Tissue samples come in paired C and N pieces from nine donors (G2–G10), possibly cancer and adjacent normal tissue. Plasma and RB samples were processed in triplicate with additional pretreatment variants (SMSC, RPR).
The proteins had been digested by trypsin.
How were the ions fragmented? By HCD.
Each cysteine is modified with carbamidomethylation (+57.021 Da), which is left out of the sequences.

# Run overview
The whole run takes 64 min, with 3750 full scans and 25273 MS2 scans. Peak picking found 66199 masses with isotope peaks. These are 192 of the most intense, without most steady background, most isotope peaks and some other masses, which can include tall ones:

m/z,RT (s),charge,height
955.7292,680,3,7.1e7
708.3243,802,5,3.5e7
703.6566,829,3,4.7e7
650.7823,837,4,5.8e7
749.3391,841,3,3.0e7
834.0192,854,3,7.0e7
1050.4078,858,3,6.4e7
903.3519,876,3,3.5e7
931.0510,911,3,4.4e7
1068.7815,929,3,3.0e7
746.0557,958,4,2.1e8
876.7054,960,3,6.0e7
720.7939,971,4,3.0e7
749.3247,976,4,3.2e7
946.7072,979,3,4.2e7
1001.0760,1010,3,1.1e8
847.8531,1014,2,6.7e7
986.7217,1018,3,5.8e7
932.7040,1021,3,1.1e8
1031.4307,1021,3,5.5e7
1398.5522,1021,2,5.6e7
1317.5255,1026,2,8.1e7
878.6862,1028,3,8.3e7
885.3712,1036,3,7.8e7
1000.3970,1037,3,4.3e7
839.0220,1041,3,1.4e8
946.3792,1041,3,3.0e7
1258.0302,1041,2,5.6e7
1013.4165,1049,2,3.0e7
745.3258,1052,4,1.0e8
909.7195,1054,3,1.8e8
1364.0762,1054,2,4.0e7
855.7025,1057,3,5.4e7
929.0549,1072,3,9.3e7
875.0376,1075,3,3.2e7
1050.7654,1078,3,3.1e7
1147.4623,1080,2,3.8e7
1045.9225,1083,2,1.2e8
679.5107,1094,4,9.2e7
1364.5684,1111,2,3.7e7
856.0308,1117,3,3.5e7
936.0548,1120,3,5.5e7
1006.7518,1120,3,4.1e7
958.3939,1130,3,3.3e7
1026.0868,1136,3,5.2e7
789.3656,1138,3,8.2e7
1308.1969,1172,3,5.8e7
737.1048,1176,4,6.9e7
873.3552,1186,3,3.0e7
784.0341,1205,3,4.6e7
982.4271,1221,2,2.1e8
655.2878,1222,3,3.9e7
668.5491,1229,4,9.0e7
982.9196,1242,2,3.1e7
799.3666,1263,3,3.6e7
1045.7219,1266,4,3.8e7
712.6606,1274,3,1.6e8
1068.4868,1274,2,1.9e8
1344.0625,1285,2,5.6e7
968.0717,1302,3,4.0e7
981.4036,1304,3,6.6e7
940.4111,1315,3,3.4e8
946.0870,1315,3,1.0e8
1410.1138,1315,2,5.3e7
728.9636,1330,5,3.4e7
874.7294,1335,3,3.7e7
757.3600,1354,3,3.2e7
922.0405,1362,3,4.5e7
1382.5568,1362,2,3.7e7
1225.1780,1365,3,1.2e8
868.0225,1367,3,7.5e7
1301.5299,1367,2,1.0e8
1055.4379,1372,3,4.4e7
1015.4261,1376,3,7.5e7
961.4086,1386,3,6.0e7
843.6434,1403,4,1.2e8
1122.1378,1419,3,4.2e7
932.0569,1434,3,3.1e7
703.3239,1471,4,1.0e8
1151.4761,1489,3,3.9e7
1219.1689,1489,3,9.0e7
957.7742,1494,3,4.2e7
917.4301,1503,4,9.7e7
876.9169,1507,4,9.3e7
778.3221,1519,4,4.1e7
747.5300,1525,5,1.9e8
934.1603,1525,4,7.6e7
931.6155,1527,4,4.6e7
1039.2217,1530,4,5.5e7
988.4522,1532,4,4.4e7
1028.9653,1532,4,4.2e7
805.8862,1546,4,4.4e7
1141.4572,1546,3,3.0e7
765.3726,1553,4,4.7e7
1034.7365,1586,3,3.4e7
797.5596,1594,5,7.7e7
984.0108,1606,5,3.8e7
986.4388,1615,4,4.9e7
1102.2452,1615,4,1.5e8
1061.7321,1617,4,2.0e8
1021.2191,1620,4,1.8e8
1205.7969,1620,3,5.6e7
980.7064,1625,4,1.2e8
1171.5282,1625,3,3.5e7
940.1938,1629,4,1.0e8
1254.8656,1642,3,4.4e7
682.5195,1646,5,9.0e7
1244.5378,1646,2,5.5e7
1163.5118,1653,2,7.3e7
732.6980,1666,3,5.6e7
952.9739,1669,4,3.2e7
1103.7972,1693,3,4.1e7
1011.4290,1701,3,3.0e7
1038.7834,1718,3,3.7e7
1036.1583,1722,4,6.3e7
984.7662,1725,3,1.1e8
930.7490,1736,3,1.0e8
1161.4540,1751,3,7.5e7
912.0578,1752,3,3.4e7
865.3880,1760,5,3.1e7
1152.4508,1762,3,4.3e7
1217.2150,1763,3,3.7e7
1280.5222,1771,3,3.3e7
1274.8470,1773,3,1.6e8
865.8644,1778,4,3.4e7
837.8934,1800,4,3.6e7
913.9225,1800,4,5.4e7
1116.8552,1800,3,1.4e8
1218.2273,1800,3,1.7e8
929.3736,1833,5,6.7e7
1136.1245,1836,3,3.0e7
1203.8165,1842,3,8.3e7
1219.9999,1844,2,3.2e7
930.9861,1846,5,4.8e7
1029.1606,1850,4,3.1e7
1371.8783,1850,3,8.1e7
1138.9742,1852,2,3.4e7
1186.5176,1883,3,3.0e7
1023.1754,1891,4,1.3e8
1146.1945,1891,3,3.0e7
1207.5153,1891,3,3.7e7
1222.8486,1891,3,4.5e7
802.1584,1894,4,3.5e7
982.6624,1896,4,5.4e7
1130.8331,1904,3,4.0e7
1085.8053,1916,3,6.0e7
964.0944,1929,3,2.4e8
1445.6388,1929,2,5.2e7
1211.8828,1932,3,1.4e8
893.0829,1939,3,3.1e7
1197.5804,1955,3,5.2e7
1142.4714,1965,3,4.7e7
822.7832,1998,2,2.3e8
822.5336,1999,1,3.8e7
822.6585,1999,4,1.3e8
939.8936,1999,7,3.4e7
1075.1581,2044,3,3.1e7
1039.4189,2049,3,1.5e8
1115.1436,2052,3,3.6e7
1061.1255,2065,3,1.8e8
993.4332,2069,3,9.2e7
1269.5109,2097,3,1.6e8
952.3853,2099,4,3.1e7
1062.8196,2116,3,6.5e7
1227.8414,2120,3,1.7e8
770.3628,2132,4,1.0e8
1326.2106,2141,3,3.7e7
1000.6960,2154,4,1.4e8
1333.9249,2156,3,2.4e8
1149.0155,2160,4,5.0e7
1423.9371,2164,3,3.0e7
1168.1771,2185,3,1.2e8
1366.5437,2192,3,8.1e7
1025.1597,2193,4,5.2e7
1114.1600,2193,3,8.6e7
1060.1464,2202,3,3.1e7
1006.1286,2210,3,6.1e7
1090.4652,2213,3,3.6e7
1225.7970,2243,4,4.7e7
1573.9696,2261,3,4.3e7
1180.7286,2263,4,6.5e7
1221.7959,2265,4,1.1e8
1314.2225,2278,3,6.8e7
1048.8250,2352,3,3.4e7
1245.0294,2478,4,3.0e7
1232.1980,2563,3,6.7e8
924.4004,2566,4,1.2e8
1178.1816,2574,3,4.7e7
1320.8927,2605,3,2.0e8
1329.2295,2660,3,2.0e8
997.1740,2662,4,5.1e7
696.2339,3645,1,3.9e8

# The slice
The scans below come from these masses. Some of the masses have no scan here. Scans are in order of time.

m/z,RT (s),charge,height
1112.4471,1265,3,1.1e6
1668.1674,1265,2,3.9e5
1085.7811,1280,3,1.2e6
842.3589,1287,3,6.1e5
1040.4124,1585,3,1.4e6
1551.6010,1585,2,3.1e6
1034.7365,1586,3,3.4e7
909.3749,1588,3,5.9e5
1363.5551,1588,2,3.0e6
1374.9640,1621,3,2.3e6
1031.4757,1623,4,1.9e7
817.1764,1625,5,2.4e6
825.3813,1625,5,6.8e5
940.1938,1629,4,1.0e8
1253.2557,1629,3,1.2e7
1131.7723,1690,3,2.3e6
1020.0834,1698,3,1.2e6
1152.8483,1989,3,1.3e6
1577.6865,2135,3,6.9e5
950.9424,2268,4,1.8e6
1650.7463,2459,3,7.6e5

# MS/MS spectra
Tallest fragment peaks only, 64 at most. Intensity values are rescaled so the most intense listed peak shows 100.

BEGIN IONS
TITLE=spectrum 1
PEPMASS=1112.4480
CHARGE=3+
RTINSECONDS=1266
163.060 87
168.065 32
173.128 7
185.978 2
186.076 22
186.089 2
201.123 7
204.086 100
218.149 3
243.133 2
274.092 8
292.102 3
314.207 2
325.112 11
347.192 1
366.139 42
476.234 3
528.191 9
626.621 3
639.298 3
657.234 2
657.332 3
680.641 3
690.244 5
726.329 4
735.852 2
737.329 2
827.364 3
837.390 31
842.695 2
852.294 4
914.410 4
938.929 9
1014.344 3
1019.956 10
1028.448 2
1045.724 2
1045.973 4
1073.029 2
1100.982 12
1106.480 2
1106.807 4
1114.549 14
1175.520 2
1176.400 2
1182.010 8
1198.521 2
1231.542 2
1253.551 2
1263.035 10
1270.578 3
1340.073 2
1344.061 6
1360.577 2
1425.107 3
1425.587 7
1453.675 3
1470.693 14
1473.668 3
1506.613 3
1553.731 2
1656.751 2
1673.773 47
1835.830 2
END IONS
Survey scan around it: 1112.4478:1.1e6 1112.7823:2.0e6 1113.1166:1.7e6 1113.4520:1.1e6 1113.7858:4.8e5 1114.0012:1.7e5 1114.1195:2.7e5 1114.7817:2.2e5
Labelled peaks:
ion	m/z
y2	218.149
y3	347.192
y4	476.234
y5	639.298
y6	726.329
y8	914.410
y9	1028.448
y11	1270.578
b2	201.123
b3	314.207
b11	1253.551
a2	173.128
oxonium HexNAc-2H2O	168.065
oxonium HexNAc-H2O	186.076
oxonium HexNAc	204.086
oxonium HexHexNAc	366.139
oxonium Hex2HexNAc	528.191
Y0²⁺	735.852
Y1²⁺	837.390
Y2²⁺	938.929
Y3²⁺	1019.956
Y4²⁺	1100.982
Y5²⁺	1182.010
Y0	1470.693
Y1	1673.773
internal LE	243.133
First choice: TVLENSTSYEEAK plus an N-glycan near 1865 Da; its composition is open
ID confidence: 0.90

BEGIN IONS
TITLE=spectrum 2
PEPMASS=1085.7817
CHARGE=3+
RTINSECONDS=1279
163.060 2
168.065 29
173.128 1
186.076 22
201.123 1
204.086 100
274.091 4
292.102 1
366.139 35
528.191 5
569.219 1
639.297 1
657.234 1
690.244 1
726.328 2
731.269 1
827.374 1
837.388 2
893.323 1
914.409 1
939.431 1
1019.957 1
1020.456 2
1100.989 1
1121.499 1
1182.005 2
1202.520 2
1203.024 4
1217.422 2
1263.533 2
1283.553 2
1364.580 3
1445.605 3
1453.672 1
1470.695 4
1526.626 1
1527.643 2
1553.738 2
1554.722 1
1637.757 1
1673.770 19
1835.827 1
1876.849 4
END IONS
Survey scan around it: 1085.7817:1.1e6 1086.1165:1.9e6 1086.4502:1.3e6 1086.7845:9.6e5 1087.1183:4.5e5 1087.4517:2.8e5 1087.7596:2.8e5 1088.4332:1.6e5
Labelled peaks:
ion	m/z
y5	639.297
y6	726.328
y7	827.374
y8	914.409
b2	201.123
a2	173.128
oxonium HexNAc-2H2O	168.065
oxonium HexNAc-H2O	186.076
oxonium HexNAc	204.086
oxonium HexHexNAc	366.139
oxonium Hex2HexNAc	528.191
Y1²⁺	837.388
Y3²⁺	1019.957
Y4²⁺	1100.989
Y5²⁺	1182.005
Y0	1470.695
Y1	1673.770
Y2	1876.849
Y3²⁺ 13C	1020.456
First choice: TVLENSTSYEEAK plus an N-glycan near 1785 Da; its composition is open
ID confidence: 0.90

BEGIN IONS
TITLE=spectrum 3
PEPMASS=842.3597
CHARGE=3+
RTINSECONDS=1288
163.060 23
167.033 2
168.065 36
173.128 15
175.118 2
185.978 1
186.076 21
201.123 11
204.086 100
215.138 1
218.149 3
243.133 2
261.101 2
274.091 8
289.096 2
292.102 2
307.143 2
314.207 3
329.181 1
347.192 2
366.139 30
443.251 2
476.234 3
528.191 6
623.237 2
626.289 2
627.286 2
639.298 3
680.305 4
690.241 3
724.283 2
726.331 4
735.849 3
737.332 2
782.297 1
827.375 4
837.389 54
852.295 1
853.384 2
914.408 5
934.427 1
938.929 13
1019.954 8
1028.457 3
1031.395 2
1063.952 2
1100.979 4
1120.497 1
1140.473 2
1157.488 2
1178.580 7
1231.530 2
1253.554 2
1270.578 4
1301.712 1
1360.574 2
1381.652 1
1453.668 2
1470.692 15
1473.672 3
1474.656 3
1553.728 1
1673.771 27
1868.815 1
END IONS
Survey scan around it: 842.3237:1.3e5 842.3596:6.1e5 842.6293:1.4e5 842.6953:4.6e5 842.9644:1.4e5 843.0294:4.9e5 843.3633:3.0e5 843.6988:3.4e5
Labelled peaks:
ion	m/z
y2	218.149
y3	347.192
y4	476.234
y5	639.298
y6	726.331
y7	827.375
y8	914.408
y9	1028.457
y10	1157.488
y11	1270.578
b2	201.123
b3	314.207
b4	443.251
b11	1253.554
y3-H2O	329.181
y10-NH3	1140.473
a2	173.128
oxonium HexNAc-2H2O	168.065
oxonium HexNAc-H2O	186.076
oxonium HexNAc	204.086
oxonium HexHexNAc	366.139
oxonium Hex2HexNAc	528.191
Y2³⁺	626.289
Y3³⁺	680.305
Y0²⁺	735.849
Y1²⁺	837.389
Y2²⁺	938.929
Y3²⁺	1019.954
Y4²⁺	1100.979
Y0	1470.692
Y1	1673.771
internal LE-CO	215.138
internal LE	243.133
First choice: TVLENSTSYEEAK plus an N-glycan near 1054 Da; its composition is open
ID confidence: 0.90

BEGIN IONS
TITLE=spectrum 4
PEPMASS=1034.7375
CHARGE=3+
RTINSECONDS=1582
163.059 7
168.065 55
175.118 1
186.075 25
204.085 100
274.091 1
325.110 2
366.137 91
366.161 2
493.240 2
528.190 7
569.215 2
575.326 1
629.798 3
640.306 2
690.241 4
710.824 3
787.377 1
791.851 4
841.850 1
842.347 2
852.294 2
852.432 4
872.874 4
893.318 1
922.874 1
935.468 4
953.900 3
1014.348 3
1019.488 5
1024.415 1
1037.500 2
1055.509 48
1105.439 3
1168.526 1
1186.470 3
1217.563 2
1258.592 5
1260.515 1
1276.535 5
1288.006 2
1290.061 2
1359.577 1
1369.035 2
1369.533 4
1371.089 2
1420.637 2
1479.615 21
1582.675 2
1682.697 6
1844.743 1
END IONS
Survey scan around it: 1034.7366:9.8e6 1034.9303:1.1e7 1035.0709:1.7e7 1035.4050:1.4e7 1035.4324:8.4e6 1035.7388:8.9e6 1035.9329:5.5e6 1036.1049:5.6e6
Labelled peaks:
ion	m/z
y4	493.240
y5	640.306
y6	787.377
b8-NH3	1014.348
oxonium HexNAc-2H2O	168.065
oxonium HexNAc-H2O	186.075
oxonium HexNAc	204.085
oxonium HexHexNAc	366.137
oxonium Hex2HexNAc	528.190
Y2²⁺	841.850
Y3²⁺	922.874
Y0	1276.535
Y1	1479.615
Y2	1682.697
Y3	1844.743
Y2²⁺ 13C	842.347
First choice: NNCTFFSCVK plus an N-glycan of composition HexNAc5Hex5 (+1825.661 Da), site not determined
ID confidence: 0.90

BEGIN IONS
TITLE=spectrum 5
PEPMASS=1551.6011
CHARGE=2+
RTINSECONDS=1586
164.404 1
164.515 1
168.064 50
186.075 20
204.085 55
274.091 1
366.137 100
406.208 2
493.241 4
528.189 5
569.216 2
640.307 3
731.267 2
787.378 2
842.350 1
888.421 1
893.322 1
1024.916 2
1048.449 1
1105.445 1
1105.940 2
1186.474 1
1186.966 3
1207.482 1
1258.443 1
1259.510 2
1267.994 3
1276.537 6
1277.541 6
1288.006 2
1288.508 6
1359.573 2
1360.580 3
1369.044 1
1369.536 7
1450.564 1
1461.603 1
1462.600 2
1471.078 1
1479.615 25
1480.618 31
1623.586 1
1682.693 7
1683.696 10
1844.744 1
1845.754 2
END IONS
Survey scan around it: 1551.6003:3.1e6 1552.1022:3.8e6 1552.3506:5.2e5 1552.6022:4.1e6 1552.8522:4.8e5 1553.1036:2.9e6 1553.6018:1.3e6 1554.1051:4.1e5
Labelled peaks:
ion	m/z
y3	406.208
y4	493.241
y5	640.307
y6	787.378
y7	888.421
y8	1048.449
oxonium HexNAc-2H2O	168.064
oxonium HexNAc-H2O	186.075
oxonium HexNAc	204.085
oxonium HexHexNAc	366.137
oxonium Hex2HexNAc	528.189
Y0	1276.537
Y1	1479.615
Y2	1682.693
Y3	1844.744
Y0 13C	1277.541
Y1 13C	1480.618
Y2 13C	1683.696
Y3 13C	1845.754
First choice: NNCTFFSCVK and an N-glycan of composition HexNAc5Hex5 (+1825.661 Da), position not fixed by the fragments
ID confidence: 0.90

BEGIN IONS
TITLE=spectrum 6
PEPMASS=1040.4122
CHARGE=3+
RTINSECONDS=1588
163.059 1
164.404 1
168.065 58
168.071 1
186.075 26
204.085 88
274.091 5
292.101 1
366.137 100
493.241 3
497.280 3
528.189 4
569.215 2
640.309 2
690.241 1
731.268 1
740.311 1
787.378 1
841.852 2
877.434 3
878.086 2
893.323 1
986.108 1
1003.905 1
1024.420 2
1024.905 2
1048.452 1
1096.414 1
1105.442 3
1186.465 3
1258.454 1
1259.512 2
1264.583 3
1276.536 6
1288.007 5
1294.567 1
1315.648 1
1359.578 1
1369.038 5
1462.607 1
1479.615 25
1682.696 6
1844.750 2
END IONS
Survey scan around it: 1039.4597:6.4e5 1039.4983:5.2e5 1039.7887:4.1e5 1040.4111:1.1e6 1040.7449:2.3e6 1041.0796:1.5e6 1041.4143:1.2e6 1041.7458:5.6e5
Labelled peaks:
ion	m/z
y4	493.241
y5	640.309
y6	787.378
y8	1048.452
oxonium HexNAc-2H2O	168.065
oxonium HexNAc-H2O	186.075
oxonium HexNAc	204.085
oxonium NeuAc-H2O	274.091
oxonium NeuAc	292.101
oxonium HexHexNAc	366.137
oxonium Hex2HexNAc	528.189
Y1²⁺	740.311
Y2²⁺	841.852
Y4²⁺	1003.905
Y0	1276.536
Y1	1479.615
Y2	1682.696
Y3	1844.750
First choice: NNCTFFSCVK plus an N-glycan near 1841 Da; its composition is open, taking the precursor as the M+2 isotope peak
ID confidence: 0.90

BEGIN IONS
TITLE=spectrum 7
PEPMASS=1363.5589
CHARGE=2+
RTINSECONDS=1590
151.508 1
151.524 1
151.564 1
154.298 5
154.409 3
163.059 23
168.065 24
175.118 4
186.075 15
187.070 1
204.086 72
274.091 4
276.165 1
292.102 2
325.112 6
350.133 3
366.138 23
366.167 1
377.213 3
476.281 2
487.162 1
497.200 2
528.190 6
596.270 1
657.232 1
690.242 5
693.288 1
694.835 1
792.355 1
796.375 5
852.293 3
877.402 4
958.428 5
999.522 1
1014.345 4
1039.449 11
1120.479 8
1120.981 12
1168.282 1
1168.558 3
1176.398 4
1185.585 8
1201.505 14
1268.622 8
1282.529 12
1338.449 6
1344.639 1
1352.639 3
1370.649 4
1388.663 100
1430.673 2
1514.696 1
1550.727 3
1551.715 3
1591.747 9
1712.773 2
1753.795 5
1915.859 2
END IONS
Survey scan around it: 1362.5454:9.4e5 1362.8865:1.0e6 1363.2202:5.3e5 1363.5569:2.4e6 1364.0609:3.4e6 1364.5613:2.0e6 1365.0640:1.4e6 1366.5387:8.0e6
Labelled peaks:
ion	m/z
y1	175.118
y2	276.165
y3	377.213
y4	476.281
y8	999.522
b2	187.070
b3	350.133
b4	497.200
b5	596.270
b6-NH3	693.288
b7-NH3	792.355
oxonium HexNAc-2H2O	168.065
oxonium HexNAc-H2O	186.075
oxonium HexNAc	204.086
oxonium HexHexNAc	366.138
oxonium Hex2HexNAc	528.190
Y1²⁺	694.835
Y2²⁺	796.375
Y3²⁺	877.402
Y4²⁺	958.428
Y5²⁺	1039.449
Y0	1185.585
Y1	1388.663
Y2	1591.747
Y3	1753.795
Y4	1915.859
First choice: GEYFVNVTTR carrying about 1541 Da of N-glycan of unsettled composition
ID confidence: 0.90

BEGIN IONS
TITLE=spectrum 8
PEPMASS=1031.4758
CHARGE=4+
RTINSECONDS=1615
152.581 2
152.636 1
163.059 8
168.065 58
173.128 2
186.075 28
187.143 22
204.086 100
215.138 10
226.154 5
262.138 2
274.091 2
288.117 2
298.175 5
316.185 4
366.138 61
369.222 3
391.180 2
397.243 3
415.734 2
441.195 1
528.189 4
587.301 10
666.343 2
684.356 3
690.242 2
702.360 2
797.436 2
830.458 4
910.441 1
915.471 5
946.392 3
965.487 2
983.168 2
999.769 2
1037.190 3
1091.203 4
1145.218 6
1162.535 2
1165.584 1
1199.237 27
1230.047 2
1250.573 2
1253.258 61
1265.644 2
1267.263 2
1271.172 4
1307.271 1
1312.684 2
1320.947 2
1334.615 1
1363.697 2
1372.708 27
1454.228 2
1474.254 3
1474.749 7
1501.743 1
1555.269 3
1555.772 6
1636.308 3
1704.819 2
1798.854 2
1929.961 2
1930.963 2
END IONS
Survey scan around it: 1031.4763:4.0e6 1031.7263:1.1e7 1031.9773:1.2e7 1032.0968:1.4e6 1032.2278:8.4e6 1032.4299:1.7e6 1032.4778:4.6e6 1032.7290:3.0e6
Labelled peaks:
ion	m/z
y2	262.138
y3	391.180
y5	587.301
y14	1501.743
b2	215.138
b3	316.185
b7	702.360
b3-H2O	298.175
b4-H2O	397.243
b7-H2O	684.356
b8-H2O	797.436
a2	187.143
oxonium HexNAc-2H2O	168.065
oxonium HexNAc-H2O	186.075
oxonium HexNAc	204.086
oxonium HexHexNAc	366.138
oxonium Hex2HexNAc	528.189
Y1³⁺	915.471
Y2³⁺	983.168
Y3³⁺	1037.190
Y4³⁺	1091.203
Y5³⁺	1145.218
Y0²⁺	1271.172
Y1²⁺	1372.708
Y2²⁺	1474.254
Y3²⁺	1555.269
Y4²⁺	1636.308
internal PK	226.154
internal SAE	288.117
internal PVED	441.195
Y2²⁺ 13C	1474.749
Y3²⁺ 13C	1555.772
First choice: TITVSAELPKPSISSN[+1581.5551]NSKPVEDK
ID confidence: 0.90

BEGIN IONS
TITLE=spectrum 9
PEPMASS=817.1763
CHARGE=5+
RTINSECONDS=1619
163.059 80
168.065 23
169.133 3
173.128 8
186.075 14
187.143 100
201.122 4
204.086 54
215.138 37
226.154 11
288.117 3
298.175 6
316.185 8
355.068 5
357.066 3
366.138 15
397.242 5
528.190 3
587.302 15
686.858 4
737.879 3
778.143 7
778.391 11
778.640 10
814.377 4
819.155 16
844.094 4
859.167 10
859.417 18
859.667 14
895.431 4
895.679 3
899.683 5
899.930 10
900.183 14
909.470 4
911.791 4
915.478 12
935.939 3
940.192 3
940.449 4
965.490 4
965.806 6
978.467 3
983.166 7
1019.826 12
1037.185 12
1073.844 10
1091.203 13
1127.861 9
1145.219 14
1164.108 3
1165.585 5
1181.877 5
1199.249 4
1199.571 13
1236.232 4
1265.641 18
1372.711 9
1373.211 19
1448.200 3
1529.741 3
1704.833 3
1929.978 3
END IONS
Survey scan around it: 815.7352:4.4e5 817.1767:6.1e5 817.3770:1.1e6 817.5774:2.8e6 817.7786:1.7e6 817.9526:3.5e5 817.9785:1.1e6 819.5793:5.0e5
Labelled peaks: none
First choice: unidentified

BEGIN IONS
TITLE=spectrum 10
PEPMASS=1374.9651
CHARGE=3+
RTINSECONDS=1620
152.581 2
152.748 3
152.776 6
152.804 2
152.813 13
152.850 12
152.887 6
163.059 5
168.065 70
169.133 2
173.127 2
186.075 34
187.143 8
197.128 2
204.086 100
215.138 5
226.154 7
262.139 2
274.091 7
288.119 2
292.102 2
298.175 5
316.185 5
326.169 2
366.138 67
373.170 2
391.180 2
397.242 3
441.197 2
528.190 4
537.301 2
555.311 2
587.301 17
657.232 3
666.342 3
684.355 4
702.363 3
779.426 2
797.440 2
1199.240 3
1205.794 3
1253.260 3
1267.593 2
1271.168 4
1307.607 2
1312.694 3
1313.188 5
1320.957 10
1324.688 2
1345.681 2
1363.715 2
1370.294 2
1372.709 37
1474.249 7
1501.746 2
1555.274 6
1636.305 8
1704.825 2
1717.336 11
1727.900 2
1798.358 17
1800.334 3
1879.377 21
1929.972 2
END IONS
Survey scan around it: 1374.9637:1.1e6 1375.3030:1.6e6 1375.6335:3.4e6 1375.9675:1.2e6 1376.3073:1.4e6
Labelled peaks:
ion	m/z
y2	262.139
y3	391.180
y5	587.301
y14	1501.746
b2	215.138
b3	316.185
b7	702.363
y3-H2O	373.170
b2-H2O	197.128
b3-H2O	298.175
b4-H2O	397.242
b6-H2O	555.311
b7-H2O	684.355
b8-H2O	797.440
a2	187.143
oxonium HexNAc-2H2O	168.065
oxonium HexNAc-H2O	186.075
oxonium HexNAc	204.086
oxonium HexHexNAc	366.138
oxonium Hex2HexNAc	528.190
Y0²⁺	1271.168
Y1²⁺	1372.709
Y2²⁺	1474.249
Y3²⁺	1555.274
Y4²⁺	1636.305
Y5²⁺	1717.336
internal PK	226.154
internal SAE	288.119
internal PVE	326.169
internal PVED	441.197
First choice: TITVSAELPKPSISSN[+1581.5551]NSKPVEDK
ID confidence: 0.90

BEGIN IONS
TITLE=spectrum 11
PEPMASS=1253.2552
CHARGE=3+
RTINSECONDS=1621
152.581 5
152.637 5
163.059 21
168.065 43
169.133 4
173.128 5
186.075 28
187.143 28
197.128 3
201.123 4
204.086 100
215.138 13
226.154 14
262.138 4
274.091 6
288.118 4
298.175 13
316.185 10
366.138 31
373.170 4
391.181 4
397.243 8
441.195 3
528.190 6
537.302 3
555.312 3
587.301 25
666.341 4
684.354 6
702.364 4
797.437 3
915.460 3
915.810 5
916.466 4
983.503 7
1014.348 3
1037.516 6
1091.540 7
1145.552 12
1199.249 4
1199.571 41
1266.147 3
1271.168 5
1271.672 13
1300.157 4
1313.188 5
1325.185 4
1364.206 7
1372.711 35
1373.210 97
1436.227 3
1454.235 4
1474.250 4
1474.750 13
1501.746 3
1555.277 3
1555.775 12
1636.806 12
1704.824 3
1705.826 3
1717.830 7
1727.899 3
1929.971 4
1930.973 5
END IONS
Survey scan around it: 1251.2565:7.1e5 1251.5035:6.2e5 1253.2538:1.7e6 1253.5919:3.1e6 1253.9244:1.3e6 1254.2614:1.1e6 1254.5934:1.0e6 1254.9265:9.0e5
Labelled peaks:
ion	m/z
y2	262.138
y3	391.181
y5	587.301
y8	916.466
y14	1501.746
b2	215.138
b3	316.185
b7	702.364
y3-H2O	373.170
b2-H2O	197.128
b3-H2O	298.175
b4-H2O	397.243
b6-H2O	555.312
b7-H2O	684.354
b8-H2O	797.437
a2	187.143
oxonium HexNAc-2H2O	168.065
oxonium HexNAc-H2O	186.075
oxonium HexNAc	204.086
oxonium HexHexNAc	366.138
oxonium Hex2HexNAc	528.190
Y0²⁺	1271.168
Y1²⁺	1372.711
Y2²⁺	1474.250
Y3²⁺	1555.277
internal TV-CO	173.128
internal TV	201.123
internal PK	226.154
internal SAE	288.118
internal PVED	441.195
Y0²⁺ 13C	1271.672
Y1²⁺ 13C	1373.210
First choice: TITVSAELPKPSISSN[+1216.4229]NSKPVEDK
ID confidence: 0.90

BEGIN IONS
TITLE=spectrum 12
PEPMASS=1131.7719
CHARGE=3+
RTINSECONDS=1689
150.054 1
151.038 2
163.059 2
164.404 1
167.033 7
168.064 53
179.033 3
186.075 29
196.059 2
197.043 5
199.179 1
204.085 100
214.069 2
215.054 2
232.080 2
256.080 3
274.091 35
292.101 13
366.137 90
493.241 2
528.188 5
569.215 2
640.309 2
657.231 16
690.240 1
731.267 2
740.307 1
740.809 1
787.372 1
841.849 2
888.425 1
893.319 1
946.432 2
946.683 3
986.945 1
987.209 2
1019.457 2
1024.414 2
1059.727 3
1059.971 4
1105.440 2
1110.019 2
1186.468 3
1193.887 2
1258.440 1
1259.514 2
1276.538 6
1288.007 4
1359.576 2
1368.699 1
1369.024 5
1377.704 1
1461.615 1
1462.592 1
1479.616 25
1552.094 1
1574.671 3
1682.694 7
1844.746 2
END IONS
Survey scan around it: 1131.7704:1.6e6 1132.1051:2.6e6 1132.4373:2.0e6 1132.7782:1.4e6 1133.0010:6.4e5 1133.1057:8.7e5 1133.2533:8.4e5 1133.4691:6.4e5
Labelled peaks:
ion	m/z
y4	493.241
y5	640.309
y6	787.372
y7	888.425
oxonium HexNAc-2H2O	168.064
oxonium HexNAc-H2O	186.075
oxonium HexNAc	204.085
oxonium NeuAc-H2O	274.091
oxonium NeuAc	292.101
oxonium HexHexNAc	366.137
oxonium Hex2HexNAc	528.188
oxonium HexHexNAcNeuAc	657.231
Y1²⁺	740.307
Y2²⁺	841.849
Y0	1276.538
Y1	1479.616
Y2	1682.694
Y3	1844.746
Y1²⁺ 13C	740.809
First choice: NNCTFFSCVK with an N-glycan of composition HexNAc5Hex5NeuAc1 (+2116.756 Da); the site is not settled
ID confidence: 0.90

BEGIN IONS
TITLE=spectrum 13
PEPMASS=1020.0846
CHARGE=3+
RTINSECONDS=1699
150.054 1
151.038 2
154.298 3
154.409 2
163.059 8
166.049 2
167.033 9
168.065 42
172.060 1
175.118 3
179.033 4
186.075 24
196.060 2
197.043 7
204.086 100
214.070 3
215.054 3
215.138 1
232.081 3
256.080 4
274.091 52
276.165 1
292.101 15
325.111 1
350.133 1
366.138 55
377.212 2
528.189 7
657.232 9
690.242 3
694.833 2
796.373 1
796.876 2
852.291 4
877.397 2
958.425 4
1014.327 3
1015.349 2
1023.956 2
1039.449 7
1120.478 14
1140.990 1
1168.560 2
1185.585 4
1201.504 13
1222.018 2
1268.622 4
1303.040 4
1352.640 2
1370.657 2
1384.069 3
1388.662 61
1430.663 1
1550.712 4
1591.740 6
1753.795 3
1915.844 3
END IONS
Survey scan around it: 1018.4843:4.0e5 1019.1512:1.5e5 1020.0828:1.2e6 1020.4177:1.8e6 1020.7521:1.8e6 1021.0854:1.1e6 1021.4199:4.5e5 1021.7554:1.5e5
Labelled peaks:
ion	m/z
y1	175.118
y2	276.165
y3	377.212
b3	350.133
oxonium HexNAc-2H2O	168.065
oxonium HexNAc-H2O	186.075
oxonium HexNAc	204.086
oxonium NeuAc-H2O	274.091
oxonium NeuAc	292.101
oxonium HexHexNAc	366.138
oxonium Hex2HexNAc	528.189
oxonium HexHexNAcNeuAc	657.232
Y1²⁺	694.833
Y2²⁺	796.373
Y3²⁺	877.397
Y4²⁺	958.425
Y5²⁺	1039.449
Y0	1185.585
Y1	1388.662
Y2	1591.740
Y3	1753.795
Y4	1915.844
Y2²⁺ 13C	796.876
First choice: GEYFVN[+1872.6505]VTTR
ID confidence: 0.90

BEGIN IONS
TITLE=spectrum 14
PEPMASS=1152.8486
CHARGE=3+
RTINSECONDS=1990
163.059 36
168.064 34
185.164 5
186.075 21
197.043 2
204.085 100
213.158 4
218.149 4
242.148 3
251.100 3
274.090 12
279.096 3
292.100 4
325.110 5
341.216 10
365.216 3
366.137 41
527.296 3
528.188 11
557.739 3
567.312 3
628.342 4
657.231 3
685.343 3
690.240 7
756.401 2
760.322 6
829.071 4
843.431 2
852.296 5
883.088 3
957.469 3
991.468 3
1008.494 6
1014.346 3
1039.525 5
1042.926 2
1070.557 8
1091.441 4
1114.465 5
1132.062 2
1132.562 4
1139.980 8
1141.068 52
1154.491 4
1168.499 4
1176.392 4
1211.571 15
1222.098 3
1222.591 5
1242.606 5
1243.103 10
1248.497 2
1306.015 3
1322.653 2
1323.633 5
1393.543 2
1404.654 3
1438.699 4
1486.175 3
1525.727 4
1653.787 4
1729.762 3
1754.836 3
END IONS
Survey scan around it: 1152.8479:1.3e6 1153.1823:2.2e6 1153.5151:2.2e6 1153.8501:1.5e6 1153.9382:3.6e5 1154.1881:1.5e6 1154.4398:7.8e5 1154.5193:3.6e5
Labelled peaks:
ion	m/z
y2	218.149
y3	365.216
y5	567.312
y9	1008.494
y13	1322.653
b2	213.158
b3	341.216
b4	527.296
b5	628.342
b7	756.401
b8	843.431
b10	957.469
b11	1070.557
y9-NH3	991.468
a2	185.164
oxonium HexNAc-2H2O	168.064
oxonium HexNAc-H2O	186.075
oxonium HexNAc	204.085
oxonium HexHexNAc	366.137
oxonium Hex2HexNAc	528.188
Y0²⁺	1039.525
Y1²⁺	1141.068
Y2²⁺	1242.606
Y3²⁺	1323.633
Y4²⁺	1404.654
internal LQ	242.148
Y2²⁺ 13C	1243.103
First choice: VLQWTGASGGLPTNETTFAK with an N-glycan of about 1378 Da, composition not settled
ID confidence: 0.90

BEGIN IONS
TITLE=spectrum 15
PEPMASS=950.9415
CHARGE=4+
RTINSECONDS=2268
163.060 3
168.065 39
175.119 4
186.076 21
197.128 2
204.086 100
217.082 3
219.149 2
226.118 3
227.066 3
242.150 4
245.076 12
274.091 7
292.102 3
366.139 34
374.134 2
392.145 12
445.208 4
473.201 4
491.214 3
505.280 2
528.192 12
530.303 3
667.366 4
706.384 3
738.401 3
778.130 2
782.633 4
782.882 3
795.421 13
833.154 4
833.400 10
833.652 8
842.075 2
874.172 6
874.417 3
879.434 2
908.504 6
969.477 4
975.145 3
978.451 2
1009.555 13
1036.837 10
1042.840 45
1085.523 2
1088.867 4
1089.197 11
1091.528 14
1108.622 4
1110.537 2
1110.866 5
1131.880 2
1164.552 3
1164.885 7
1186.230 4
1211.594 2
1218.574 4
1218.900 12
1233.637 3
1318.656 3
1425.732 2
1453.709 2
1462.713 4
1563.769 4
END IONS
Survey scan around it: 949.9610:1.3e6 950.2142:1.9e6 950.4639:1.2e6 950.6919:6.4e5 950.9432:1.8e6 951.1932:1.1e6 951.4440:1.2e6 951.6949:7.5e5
Labelled peaks:
ion	m/z
y1	175.119
y4	530.303
y5	667.366
y6	738.401
y7	795.421
y8	908.504
y9	1009.555
y9²⁺	505.280
y10	1108.622
b2	245.076
b3	392.145
b4	491.214
b24³⁺	874.417
b2-H2O	227.066
b3-H2O	374.134
b4-H2O	473.201
a2	217.082
oxonium HexNAc-2H2O	168.065
oxonium HexNAc-H2O	186.076
oxonium HexNAc	204.086
oxonium HexHexNAc	366.139
oxonium Hex2HexNAc	528.192
Y2⁴⁺	833.154
Y0³⁺	975.145
Y1³⁺	1042.840
Y1+Fuc³⁺	1091.528
Y2³⁺	1110.537
Y3³⁺	1164.552
Y4³⁺	1218.574
Y1²⁺	1563.769
internal IQ	242.150
Y2⁴⁺ 13C	833.400
Y2⁴⁺ 13C2	833.652
Y2³⁺ 13C	1110.866
Y3³⁺ 13C	1164.885
Y4³⁺ 13C	1218.900
First choice: EDFVLTAAHCWGSNINVTLGAHNIQR with an N-glycan of about 876 Da, composition not settled, taking the precursor as the M+1 isotope peak
ID confidence: 0.90

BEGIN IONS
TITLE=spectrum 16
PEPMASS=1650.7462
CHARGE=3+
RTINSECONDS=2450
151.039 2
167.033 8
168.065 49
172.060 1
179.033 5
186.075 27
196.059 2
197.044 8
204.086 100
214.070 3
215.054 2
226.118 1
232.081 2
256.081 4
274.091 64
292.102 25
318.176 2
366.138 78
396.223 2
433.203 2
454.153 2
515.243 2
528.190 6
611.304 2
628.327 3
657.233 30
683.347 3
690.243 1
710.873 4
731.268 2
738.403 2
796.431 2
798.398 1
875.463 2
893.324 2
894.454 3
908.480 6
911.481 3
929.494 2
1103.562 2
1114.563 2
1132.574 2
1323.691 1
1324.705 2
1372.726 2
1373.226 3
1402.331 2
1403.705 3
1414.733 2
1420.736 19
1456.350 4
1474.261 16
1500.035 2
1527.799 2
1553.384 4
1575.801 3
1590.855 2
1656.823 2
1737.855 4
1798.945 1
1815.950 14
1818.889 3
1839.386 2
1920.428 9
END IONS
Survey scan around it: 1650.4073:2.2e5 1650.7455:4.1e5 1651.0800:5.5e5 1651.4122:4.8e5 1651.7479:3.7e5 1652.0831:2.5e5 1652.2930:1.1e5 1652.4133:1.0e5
Labelled peaks:
ion	m/z
y3	318.176
y4	433.203
y6	683.347
y7	796.431
y12	1323.691
y13	1420.736
y13²⁺	710.873
y15	1590.855
y17	1815.950
y17²⁺	908.480
b5	515.243
b6	628.327
b9	929.494
b13	1324.705
y13-NH3	1403.705
y17-NH3	1798.945
b6-NH3	611.304
b8-H2O	798.398
b9-H2O	911.481
oxonium HexNAc-2H2O	168.065
oxonium HexNAc-H2O	186.075
oxonium HexNAc	204.086
oxonium NeuAc-H2O	274.091
oxonium NeuAc	292.102
oxonium HexHexNAc	366.138
oxonium Hex2HexNAc	528.190
oxonium HexHexNAcNeuAc	657.233
Y0²⁺	1372.726
Y1²⁺	1474.261
Y2²⁺	1575.801
Y3²⁺	1656.823
Y4²⁺	1737.855
Y5²⁺	1818.889
internal PQ	226.118
internal IPQG	396.223
Y0²⁺ 13C	1373.226
First choice: IADTN[+2204.7724]ITSIPQGLPPSLTELHLDGNK picked at isotope +1
ID confidence: 0.90

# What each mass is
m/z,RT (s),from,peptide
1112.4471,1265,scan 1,"TVLENSTSYEEAK, glycosylated (about 1865 Da of glycan, composition uncertain)"
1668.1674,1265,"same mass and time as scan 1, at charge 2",TVLENSTSYEEAK plus an N-glycan near 1865 Da; its composition is open
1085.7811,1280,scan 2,TVLENSTSYEEAK carrying about 1785 Da of N-glycan of unsettled composition
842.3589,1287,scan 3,"TVLENSTSYEEAK with an N-glycan of about 1054 Da, composition not settled"
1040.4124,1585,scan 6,"NNCTFFSCVK carrying about 1841 Da of N-glycan of unsettled composition, taking the precursor as the M+2 isotope peak"
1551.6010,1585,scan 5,NNCTFFSCVK with an N-glycan of composition HexNAc5Hex5 (+1825.661 Da) (unlocalised)
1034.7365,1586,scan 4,NNCTFFSCVK + an N-glycan of composition HexNAc5Hex5 (+1825.661 Da) (site open)
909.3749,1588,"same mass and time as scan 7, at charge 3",GEYFVNVTTR plus an N-glycan near 1541 Da; its composition is open
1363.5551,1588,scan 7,"GEYFVNVTTR, glycosylated (about 1541 Da of glycan, composition uncertain)"
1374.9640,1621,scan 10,TITVSAELPKPSISSN[+1581.5551]NSKPVEDK
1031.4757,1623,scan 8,TITVSAELPKPSISSN[+1581.5551]NSKPVEDK
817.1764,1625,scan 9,unassigned
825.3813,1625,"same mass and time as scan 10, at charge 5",TITVSAELPKPSISSN[+1581.5551]NSKPVEDK
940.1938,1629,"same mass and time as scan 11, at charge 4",TITVSAELPKPSISSN[+1216.4229]NSKPVEDK
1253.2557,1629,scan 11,TITVSAELPKPSISSN[+1216.4229]NSKPVEDK
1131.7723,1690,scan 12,"NNCTFFSCVK and an N-glycan of composition HexNAc5Hex5NeuAc1 (+2116.756 Da), position not fixed by the fragments"
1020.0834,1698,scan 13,GEYFVN[+1872.6505]VTTR
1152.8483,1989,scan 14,VLQWTGASGGLPTNETTFAK carrying about 1378 Da of N-glycan of unsettled composition
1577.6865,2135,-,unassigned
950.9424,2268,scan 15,"EDFVLTAAHCWGSNINVTLGAHNIQR plus an N-glycan near 876 Da; its composition is open, taking the precursor as the M+1 isotope peak"
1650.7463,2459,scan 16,IADTN[+2204.7724]ITSIPQGLPPSLTELHLDGNK picked at isotope +1